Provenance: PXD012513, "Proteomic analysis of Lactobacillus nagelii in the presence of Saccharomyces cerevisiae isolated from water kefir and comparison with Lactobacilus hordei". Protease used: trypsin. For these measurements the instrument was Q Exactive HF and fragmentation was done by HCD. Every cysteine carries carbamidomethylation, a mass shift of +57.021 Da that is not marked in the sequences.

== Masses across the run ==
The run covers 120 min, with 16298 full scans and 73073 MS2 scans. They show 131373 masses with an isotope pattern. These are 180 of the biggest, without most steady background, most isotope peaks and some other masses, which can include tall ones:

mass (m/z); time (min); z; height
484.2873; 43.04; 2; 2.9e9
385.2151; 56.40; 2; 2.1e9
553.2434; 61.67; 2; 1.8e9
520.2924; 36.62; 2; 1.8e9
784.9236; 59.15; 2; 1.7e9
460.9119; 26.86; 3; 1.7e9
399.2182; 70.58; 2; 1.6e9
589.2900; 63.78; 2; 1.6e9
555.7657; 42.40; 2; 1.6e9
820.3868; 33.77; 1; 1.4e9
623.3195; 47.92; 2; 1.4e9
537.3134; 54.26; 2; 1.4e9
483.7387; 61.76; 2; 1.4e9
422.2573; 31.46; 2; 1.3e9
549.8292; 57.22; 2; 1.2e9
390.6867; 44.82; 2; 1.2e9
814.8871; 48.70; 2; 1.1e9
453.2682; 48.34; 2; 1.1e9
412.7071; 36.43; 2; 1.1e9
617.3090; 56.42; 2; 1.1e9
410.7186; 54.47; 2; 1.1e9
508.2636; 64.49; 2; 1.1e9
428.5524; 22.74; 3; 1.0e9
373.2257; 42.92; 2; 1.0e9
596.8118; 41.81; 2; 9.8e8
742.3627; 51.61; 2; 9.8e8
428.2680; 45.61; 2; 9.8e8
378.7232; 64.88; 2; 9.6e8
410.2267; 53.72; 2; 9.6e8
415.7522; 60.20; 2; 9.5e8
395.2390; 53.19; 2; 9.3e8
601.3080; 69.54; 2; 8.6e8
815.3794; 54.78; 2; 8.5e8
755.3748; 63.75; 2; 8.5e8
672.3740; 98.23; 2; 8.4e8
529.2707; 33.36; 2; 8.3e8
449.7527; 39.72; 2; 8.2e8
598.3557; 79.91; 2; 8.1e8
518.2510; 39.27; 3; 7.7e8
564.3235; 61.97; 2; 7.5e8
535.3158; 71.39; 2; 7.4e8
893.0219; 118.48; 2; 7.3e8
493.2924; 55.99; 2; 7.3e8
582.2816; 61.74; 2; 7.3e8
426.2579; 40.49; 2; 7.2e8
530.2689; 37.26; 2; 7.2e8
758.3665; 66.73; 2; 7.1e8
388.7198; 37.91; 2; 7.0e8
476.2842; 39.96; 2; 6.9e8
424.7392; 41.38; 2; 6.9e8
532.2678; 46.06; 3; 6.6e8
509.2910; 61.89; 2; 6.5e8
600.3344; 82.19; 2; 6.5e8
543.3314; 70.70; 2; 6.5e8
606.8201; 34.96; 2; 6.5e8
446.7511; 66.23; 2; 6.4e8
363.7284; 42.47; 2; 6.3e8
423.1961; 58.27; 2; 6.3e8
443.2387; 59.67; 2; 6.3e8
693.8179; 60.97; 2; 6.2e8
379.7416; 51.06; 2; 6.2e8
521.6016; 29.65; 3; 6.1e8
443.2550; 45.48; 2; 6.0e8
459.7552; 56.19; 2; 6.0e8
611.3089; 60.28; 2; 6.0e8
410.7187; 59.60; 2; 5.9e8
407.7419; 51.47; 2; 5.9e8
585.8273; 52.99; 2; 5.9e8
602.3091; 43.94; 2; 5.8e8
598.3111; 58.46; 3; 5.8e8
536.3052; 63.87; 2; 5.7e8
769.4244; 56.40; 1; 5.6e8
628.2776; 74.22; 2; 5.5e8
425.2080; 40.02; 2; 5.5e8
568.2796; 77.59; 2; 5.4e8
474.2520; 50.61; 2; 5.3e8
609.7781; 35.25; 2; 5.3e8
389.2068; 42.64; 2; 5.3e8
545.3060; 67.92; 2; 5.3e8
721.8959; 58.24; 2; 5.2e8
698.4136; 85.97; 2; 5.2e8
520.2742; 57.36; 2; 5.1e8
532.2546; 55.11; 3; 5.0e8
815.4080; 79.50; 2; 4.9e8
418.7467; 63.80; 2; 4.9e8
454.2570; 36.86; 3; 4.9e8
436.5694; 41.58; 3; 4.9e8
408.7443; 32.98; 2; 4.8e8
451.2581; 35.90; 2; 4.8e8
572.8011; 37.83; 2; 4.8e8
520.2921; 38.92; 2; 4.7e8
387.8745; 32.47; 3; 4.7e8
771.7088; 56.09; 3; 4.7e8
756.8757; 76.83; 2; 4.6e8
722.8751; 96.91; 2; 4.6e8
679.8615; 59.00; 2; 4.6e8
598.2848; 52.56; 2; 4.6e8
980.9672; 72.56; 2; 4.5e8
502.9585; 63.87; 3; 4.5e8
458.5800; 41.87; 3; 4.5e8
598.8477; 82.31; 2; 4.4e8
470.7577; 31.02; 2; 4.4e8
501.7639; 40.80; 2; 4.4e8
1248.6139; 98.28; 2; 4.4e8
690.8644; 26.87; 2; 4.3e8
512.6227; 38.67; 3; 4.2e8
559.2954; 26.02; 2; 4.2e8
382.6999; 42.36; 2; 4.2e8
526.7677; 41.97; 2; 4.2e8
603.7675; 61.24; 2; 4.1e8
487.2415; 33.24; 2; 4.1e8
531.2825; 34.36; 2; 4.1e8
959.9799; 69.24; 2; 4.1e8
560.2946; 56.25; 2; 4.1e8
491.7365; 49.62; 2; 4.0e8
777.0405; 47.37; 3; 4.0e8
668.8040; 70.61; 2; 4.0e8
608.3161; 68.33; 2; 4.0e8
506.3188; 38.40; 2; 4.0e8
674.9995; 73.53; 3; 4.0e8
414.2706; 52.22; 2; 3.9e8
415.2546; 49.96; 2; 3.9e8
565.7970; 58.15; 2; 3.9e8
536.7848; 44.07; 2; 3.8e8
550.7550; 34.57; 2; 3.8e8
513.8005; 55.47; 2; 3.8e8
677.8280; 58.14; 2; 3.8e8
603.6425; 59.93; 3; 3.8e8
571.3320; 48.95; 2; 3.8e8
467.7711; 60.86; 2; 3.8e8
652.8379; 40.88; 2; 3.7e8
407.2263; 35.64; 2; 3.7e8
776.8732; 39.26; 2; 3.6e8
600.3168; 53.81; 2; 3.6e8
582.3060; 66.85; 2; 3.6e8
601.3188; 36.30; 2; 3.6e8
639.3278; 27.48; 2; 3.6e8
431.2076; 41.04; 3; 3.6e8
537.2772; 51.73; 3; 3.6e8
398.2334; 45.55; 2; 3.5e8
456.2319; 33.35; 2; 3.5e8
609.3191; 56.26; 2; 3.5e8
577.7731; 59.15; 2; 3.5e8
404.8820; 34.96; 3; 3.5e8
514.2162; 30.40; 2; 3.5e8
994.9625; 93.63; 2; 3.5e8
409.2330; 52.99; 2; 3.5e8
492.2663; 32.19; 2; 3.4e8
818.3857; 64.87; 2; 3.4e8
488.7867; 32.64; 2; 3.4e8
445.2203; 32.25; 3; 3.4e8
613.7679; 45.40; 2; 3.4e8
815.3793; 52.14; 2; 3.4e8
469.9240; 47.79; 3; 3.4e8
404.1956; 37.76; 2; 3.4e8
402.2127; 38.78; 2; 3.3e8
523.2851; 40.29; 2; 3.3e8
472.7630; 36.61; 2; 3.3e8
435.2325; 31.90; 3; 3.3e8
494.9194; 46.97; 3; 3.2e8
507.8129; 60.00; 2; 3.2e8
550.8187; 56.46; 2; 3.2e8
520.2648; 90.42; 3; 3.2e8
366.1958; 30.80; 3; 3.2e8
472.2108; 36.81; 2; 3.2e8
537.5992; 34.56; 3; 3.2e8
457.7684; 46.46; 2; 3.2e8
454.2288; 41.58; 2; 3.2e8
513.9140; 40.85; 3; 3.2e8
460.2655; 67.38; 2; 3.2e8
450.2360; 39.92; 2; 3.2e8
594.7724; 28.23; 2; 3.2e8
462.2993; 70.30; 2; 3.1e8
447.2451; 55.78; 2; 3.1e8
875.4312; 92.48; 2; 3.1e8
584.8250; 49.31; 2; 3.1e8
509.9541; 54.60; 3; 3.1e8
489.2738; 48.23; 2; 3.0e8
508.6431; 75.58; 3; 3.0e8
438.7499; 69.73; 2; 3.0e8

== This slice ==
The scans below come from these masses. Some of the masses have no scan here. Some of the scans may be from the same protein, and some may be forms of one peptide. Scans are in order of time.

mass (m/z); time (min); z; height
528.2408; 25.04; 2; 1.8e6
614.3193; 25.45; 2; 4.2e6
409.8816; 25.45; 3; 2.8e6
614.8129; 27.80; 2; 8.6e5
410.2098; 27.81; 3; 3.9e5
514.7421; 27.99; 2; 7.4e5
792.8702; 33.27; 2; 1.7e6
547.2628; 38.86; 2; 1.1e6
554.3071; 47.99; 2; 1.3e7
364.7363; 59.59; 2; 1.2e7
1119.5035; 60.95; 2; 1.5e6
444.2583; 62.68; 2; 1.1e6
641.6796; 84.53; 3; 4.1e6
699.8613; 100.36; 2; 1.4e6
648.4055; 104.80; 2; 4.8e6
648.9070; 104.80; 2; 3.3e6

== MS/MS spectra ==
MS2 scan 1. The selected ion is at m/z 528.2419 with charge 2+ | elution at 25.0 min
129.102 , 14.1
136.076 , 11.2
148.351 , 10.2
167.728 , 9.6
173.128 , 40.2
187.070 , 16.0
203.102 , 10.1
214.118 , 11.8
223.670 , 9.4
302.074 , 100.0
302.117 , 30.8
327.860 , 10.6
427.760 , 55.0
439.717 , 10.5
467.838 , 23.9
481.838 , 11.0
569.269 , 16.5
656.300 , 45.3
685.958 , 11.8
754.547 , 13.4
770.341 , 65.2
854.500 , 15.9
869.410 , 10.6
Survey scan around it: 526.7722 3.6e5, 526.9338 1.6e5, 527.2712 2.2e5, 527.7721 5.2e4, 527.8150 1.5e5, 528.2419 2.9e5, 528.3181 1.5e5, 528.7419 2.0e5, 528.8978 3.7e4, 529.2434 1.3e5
Peptide: ADVNSSYGSR
P(correct): 90%
Other contenders: none
Peak identities: 569.269 = y5 | 656.300 = y6 | 770.341 = y7 | 869.410 = y8 | 187.070 = b2 | 136.076 = imm Y

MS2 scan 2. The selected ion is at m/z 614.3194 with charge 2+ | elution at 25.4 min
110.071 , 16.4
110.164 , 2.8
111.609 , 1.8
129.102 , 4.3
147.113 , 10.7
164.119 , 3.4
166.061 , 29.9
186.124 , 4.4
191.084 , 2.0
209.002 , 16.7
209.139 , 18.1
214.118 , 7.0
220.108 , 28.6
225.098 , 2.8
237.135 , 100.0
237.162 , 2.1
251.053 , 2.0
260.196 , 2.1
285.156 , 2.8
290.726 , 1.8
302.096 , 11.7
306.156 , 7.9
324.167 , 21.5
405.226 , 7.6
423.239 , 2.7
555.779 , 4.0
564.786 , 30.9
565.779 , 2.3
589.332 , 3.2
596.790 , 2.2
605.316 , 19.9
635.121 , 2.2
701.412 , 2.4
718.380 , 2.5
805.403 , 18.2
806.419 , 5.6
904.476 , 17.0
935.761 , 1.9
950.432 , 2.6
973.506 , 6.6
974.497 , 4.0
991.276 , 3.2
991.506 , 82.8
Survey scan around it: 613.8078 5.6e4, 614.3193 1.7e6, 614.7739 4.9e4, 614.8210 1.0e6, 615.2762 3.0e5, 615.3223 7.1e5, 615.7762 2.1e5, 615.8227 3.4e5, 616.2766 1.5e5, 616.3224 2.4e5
Peptide: VHSVSEGNGTLK
P(correct): 99%
Other contenders: none
Peak identities: 147.113 = y1 | 260.196 = y2 | 589.332 = y6 | 718.380 = y7 | 805.403 = y8 | 904.476 = y9 | 991.506 = y10 | 564.786 = y11++ | 237.135 = b2 | 324.167 = b3 | 423.239 = b4 | 129.102 = y1-H2O | 555.779 = y11-H2O++ | 306.156 = b3-H2O | 405.226 = b4-H2O | 950.432 = b10-H2O | 209.139 = a2 | 605.316 = prec-H2O++ | 225.098 = internal HS | 110.071 = imm H

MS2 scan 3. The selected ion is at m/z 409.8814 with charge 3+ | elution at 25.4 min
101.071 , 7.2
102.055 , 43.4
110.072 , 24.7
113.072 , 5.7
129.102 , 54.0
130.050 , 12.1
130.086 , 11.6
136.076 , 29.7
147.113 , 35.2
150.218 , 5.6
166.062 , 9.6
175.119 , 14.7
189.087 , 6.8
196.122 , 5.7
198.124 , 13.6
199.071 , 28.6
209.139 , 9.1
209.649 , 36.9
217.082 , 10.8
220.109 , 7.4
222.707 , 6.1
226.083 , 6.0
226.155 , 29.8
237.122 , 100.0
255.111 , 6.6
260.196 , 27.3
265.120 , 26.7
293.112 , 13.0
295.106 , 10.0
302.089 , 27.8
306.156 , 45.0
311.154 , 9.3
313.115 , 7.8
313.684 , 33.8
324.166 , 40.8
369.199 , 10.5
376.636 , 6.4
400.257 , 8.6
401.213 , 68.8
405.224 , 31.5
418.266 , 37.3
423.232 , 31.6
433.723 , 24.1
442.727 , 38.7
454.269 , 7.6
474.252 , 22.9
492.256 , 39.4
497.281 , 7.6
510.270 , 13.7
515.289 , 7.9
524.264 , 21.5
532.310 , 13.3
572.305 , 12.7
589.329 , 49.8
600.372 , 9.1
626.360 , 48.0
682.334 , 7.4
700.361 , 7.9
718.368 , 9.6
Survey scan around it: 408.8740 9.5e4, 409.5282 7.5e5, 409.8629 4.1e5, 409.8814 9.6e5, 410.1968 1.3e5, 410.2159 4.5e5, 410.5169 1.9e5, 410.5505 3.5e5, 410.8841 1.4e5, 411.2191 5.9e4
The same neutral mass as scan 2, at another charge and at about the same time. The peaks in common include scan 2's b3, b4, y1, y2, y6 and y7.
Peptide: VHSVSEGNGTLK
P(correct): 99%
Other contenders: none
Peak identities: 147.113 = y1 | 260.196 = y2 | 418.266 = y4 | 532.310 = y5 | 589.329 = y6 | 718.368 = y7 | 324.166 = b3 | 423.232 = b4 | 510.270 = b5 | 129.102 = y1-H2O | 130.086 = y1-NH3 | 400.257 = y4-H2O | 515.289 = y5-NH3 | 572.305 = y6-NH3 | 700.361 = y7-H2O | 306.156 = b3-H2O | 405.224 = b4-H2O | 492.256 = b5-H2O | 311.154 = b6-H2O++ | 209.139 = a2 | 102.055 = imm E | 110.072 = imm H

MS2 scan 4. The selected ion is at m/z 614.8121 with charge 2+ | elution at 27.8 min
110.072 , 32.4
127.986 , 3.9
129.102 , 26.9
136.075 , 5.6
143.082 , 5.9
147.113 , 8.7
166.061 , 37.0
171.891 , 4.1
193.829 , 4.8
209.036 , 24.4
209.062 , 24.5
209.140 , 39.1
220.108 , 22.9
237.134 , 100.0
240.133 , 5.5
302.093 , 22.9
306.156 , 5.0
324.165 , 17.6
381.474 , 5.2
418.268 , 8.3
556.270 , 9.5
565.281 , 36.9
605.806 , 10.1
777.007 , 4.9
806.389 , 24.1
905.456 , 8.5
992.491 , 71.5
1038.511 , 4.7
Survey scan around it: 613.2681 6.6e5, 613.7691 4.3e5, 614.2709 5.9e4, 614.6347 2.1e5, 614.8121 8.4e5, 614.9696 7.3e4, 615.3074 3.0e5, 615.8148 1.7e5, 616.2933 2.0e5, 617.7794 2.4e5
Relative to scan 2, this peptide measures about 0.99 Da heavier. Shared peaks include scan 2's b2, b3 and y1. Moved by the same mass, divided by the ion's charge: that scan's y8 to 806.389, y9 to 905.456, y10 to 992.491, y11++ to 565.281.
Peptide: VHSVSEGN(+0.98)GTLK
P(correct): 95%
Other contenders: none
Peak identities: 147.113 = y1 | 418.268 = y4 | 806.389 = y8 | 905.456 = y9 | 992.491 = y10 | 565.281 = y11++ | 237.134 = b2 | 324.165 = b3 | 129.102 = y1-H2O | 556.270 = y11-H2O++ | 306.156 = b3-H2O | 209.140 = a2 | 605.806 = prec-H2O++ | 110.072 = imm H

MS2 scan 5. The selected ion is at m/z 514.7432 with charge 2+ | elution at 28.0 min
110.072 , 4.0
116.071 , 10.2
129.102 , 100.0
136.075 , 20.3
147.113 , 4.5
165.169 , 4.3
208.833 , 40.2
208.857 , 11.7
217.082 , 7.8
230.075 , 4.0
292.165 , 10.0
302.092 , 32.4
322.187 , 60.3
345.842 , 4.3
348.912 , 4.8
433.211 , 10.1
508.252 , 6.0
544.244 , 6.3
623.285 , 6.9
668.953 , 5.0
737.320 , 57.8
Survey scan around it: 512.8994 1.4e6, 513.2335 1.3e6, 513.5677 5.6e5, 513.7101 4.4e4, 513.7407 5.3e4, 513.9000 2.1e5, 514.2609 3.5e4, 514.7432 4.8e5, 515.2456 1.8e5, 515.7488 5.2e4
Peptide: YKNDADFR
P(correct): 99%
Other contenders: none
Peak identities: 322.187 = y2 | 508.252 = y4 | 623.285 = y5 | 737.320 = y6 | 433.211 = y7++ | 292.165 = b2 | 230.075 = internal ND | 136.075 = imm Y

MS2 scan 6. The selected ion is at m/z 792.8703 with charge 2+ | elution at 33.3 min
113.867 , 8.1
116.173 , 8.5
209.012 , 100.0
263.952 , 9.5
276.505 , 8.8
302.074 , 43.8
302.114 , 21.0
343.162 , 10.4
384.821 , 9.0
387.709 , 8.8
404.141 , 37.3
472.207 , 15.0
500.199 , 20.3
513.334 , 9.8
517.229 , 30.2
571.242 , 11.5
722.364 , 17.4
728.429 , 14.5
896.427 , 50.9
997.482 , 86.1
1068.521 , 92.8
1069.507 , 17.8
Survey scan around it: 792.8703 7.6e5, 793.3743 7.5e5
Peptide: SSDNLATSSSSSGGSIK
P(correct): 90%
Other contenders: none
Peak identities: 722.364 = y8 | 896.427 = y10 | 997.482 = y11 | 1068.521 = y12 | 404.141 = b4 | 517.229 = b5 | 500.199 = b5-NH3 | 571.242 = b6-NH3 | 343.162 = internal DNL

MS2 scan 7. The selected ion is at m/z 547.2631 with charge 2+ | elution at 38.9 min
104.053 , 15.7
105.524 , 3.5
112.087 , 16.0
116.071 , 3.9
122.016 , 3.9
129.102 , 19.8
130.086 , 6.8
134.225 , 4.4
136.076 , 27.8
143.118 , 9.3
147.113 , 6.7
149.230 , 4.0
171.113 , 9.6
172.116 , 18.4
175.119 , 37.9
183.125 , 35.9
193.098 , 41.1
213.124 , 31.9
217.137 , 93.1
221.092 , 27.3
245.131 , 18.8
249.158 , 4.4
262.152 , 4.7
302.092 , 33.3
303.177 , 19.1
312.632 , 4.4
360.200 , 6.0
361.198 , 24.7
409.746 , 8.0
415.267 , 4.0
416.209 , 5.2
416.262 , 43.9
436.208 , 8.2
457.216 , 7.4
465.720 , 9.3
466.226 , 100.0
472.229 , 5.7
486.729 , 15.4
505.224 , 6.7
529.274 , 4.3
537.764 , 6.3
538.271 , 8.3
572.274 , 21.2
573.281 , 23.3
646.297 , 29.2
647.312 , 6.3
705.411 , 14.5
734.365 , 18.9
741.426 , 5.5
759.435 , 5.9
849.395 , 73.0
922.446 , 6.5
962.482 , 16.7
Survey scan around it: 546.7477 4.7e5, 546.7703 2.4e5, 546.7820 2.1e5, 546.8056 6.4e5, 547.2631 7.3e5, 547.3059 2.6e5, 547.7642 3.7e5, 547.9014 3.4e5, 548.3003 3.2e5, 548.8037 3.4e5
Peptide: MLDSENSGIK
P(correct): 85%
Other contenders: none
Peak identities: 147.113 = y1 | 734.365 = y7 | 849.395 = y8 | 962.482 = y9 | 245.131 = b2 | 129.102 = y1-H2O | 130.086 = y1-NH3 | 217.137 = a2 | 104.053 = imm M

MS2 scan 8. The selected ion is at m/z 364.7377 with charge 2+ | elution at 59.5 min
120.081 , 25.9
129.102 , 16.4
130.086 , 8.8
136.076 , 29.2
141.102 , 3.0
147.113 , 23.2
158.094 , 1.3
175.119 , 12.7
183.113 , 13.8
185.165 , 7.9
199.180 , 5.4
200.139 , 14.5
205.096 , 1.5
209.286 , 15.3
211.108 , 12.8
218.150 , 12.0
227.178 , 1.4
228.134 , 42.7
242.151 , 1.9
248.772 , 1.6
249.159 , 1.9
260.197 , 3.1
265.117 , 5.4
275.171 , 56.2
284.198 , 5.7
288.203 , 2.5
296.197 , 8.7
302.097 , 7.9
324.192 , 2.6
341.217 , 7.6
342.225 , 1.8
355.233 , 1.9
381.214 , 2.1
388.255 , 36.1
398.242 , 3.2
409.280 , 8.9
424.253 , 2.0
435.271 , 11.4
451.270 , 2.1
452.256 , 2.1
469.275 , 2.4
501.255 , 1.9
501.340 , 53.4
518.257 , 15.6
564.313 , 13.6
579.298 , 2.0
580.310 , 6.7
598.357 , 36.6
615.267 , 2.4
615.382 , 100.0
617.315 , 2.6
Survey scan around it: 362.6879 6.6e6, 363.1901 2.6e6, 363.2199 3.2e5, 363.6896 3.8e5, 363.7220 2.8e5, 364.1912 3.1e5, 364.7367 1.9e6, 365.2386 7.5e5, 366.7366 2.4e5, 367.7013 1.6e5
Peptide: INLLGAK
P(correct): 99%
Other contenders: none
Peak identities: 147.113 = y1 | 218.150 = y2 | 275.171 = y3 | 388.255 = y4 | 501.340 = y5 | 615.382 = y6 | 228.134 = b2 | 341.217 = b3 | 129.102 = y1-H2O | 130.086 = y1-NH3 | 598.357 = y6-NH3 | 211.108 = b2-NH3 | 324.192 = b3-NH3 | 200.139 = a2 | 199.180 = internal LL-CO | 227.178 = internal LL | 242.151 = internal LGA | 284.198 = internal LLG | 355.233 = internal LLGA | 398.242 = internal NLLG

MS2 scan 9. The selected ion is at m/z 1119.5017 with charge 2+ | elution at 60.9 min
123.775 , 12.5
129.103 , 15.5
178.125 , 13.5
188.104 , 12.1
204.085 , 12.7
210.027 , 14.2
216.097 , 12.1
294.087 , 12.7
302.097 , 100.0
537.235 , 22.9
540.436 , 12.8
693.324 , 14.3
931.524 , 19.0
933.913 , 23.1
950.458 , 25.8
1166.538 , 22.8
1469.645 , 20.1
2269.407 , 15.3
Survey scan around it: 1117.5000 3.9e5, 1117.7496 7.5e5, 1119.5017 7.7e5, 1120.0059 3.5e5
Peptide: GVNTPDNAATMTN(+0.98)GTVGVSDGMK
P(correct): 90%
Other contenders: none
Peak identities: 537.235 = y5 | 693.324 = y7 | 950.458 = y10 | 1166.538 = y12 | 1469.645 = y15 | 933.913 = y19++ | 129.103 = a2

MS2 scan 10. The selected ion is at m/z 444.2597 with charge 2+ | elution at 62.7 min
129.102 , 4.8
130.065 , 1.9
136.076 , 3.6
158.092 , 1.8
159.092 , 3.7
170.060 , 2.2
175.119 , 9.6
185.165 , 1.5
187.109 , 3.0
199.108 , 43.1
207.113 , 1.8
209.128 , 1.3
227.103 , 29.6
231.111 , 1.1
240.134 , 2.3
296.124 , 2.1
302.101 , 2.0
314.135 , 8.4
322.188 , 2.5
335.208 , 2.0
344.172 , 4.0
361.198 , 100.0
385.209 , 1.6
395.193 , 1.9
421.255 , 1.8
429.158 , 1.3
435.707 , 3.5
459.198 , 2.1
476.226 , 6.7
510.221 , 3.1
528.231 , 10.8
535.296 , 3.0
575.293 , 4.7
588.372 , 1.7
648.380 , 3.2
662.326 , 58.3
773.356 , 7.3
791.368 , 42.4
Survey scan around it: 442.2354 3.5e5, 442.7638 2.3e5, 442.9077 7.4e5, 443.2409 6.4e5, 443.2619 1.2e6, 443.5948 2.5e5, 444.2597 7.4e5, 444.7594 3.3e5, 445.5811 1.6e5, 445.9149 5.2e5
Peptide: (-17.03)-QKLNVFR
P(correct): 90%
Other contenders: none
Peak identities: 175.119 = y1 | 322.188 = y2 | 421.255 = y3 | 535.296 = y4 | 648.380 = y5 | 240.134 = b2 | 158.092 = y1-NH3 | 335.208 = b3-H2O

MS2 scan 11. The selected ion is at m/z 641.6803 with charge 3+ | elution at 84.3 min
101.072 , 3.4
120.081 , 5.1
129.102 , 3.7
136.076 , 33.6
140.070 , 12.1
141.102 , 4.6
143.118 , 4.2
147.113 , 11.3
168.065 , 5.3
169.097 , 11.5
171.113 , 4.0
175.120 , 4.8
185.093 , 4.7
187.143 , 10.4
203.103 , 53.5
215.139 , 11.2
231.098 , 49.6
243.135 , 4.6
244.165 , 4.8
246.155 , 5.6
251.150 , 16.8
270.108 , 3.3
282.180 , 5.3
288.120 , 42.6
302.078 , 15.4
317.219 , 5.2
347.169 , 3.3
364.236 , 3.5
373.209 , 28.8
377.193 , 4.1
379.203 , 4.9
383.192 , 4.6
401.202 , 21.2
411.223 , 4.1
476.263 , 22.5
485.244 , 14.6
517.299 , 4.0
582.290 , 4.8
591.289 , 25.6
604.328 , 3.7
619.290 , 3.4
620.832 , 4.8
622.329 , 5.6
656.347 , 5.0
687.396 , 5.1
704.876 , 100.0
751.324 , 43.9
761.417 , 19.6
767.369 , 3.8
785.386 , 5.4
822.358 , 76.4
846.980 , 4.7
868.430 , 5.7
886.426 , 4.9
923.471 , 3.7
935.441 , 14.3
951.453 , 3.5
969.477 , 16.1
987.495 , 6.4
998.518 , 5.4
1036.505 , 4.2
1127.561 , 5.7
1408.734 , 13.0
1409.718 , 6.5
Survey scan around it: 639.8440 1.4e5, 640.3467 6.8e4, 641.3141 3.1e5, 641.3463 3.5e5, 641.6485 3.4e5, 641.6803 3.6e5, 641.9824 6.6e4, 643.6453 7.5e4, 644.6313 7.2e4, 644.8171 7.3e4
Peptide: TEGIIPALESSHAVAEAVK at M+1
P(correct): 99%
Other contenders: none
Peak identities: 147.113 = y1 | 317.219 = y3 | 517.299 = y5 | 687.396 = y7 | 998.518 = y10 | 1127.561 = y11 | 620.832 = y12++ | 656.347 = y13++ | 1408.734 = y14 | 704.876 = y14++ | 761.417 = y15++ | 231.098 = b2 | 288.120 = b3 | 401.202 = b4 | 129.102 = y1-H2O | 270.108 = b3-H2O | 383.192 = b4-H2O | 203.103 = a2 | 373.209 = a4 | 141.102 = internal PA-CO | 143.118 = internal GI-CO | 169.097 = internal PA | 171.113 = internal GI | 215.139 = internal LE-CO | 243.135 = internal LE | 282.180 = internal IPA | 411.223 = internal PALE

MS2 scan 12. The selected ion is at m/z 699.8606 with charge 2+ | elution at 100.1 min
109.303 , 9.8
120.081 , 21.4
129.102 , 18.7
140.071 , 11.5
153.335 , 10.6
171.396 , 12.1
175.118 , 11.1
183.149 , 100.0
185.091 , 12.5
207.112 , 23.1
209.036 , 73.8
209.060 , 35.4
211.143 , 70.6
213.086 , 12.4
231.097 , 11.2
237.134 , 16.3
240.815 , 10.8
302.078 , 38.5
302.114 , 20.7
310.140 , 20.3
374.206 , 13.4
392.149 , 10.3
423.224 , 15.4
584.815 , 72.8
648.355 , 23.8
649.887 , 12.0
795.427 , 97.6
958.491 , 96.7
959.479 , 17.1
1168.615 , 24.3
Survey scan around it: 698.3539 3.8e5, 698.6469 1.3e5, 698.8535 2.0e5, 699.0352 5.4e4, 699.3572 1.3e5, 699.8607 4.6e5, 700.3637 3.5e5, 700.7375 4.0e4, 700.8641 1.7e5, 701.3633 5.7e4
Peptide: ETPLYFAESLTK
P(correct): 90%
Other contenders: none
Peak identities: 648.355 = y6 | 795.427 = y7 | 958.491 = y8 | 1168.615 = y10 | 584.815 = y10++ | 231.097 = b2 | 129.102 = y1-H2O | 213.086 = b2-H2O | 310.140 = b3-H2O | 423.224 = b4-H2O | 183.149 = internal PL-CO | 211.143 = internal PL | 374.206 = internal PLY | 120.081 = imm F

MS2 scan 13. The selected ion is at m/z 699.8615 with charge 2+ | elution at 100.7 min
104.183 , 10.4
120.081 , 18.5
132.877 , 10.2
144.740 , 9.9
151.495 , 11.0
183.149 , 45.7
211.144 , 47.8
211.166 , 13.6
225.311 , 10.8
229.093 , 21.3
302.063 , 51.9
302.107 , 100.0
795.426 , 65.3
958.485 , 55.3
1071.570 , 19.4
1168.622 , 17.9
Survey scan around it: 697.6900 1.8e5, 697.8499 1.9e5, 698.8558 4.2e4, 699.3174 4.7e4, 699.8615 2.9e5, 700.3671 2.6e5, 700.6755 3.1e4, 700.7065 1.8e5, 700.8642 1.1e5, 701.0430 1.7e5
Same precursor as scan 12. Recurring here: that scan's y7, y8 and y10.
Peptide: ETPLYFAESLTK
P(correct): 90%
Other contenders: none
Peak identities: 795.426 = y7 | 958.485 = y8 | 1071.570 = y9 | 1168.622 = y10 | 120.081 = imm F

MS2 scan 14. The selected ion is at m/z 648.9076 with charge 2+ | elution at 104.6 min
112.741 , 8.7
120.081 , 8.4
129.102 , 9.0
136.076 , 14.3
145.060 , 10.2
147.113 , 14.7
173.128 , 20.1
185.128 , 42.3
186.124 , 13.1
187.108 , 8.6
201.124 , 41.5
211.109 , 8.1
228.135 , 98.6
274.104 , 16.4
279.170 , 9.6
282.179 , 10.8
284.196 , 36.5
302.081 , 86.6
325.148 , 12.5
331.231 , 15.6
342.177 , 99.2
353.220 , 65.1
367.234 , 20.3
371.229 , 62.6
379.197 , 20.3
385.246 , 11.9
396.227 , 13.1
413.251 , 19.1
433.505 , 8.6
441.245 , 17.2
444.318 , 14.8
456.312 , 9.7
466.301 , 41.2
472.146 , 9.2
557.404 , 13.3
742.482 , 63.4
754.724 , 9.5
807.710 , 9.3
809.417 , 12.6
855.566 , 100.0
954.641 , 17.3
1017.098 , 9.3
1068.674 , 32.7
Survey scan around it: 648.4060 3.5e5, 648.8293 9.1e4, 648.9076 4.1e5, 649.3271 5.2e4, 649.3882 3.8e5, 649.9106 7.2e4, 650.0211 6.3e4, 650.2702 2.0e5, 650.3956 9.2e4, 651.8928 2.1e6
Peptide: LNNVLGQILLAK at M+1
P(correct): 99%
Other contenders: none
Peak identities: 147.113 = y1 | 331.231 = y3 | 444.318 = y4 | 557.404 = y5 | 742.482 = y7 | 855.566 = y8 | 954.641 = y9 | 1068.674 = y10 | 228.135 = b2 | 342.177 = b3 | 441.245 = b4 | 129.102 = y1-H2O | 201.124 = y2-NH3 | 211.109 = b2-NH3 | 325.148 = b3-NH3 | 413.251 = a4 | 185.128 = internal LA

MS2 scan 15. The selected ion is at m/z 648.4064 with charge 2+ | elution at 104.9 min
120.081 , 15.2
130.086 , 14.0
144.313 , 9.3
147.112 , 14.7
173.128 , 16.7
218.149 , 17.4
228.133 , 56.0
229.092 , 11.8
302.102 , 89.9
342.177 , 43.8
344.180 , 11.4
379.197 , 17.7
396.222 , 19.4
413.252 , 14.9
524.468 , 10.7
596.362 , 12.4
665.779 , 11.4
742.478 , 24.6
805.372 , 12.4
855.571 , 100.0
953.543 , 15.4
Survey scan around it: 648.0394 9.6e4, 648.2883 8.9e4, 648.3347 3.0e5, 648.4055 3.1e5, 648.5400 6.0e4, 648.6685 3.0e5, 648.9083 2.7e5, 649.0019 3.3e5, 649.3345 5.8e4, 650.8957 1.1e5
Peptide: LNNVLGQILLAK
P(correct): 99%
Other contenders: none
Peak identities: 147.112 = y1 | 218.149 = y2 | 742.478 = y7 | 855.571 = y8 | 228.133 = b2 | 342.177 = b3 | 130.086 = y1-NH3 | 229.092 = internal NN

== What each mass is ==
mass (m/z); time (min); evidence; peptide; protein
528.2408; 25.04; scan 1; ADVNSSYGSR; Lipoprotein (A0A3S6QRN5)
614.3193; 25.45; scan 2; VHSVSEGNGTLK; trpB
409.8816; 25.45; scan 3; VHSVSEGNGTLK; trpB
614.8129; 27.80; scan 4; VHSVSEGN(+0.98)GTLK; trpB
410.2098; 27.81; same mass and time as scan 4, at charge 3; VHSVSEGN(+0.98)GTLK; trpB
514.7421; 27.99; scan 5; YKNDADFR; trpB
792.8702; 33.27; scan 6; SSDNLATSSSSSGGSIK; NlpC/P60 domain-containing protein (A0A3Q8CF15)
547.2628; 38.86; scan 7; MLDSENSGIK; NlpC/P60 domain-containing protein (A0A3Q8CF15)
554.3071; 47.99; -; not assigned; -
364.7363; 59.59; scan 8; INLLGAK; trpB
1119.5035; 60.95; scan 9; GVNTPDNAATMTN(+0.98)GTVGVSDGMK; trpB
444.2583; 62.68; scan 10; (-17.03)-QKLNVFR; trpB
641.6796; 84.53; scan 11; TEGIIPALESSHAVAEAVK at M+1; trpB
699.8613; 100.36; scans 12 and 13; ETPLYFAESLTK; trpB
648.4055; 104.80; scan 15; LNNVLGQILLAK; trpB
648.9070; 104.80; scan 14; LNNVLGQILLAK at M+1; trpB

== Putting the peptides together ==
- Scans 2, 3, 4, 5, 8, 9, 10, 11, 12, 13, 14 and 15: 8 peptides of Tryptophan synthase beta chain (trpB, A0A3S6QVV3, Liquorilactobacillus hordei). These scans cover residues 40-47, 61-72, 94-105, 148-173, 267-289 and 348-366 of its 400 residues.
- Scans 6 and 7: 2 peptides of NlpC/P60 domain-containing protein (BSQ49_12220, A0A3Q8CF15, Liquorilactobacillus hordei). These scans cover residues 195-211 and 304-313 of its 333 residues.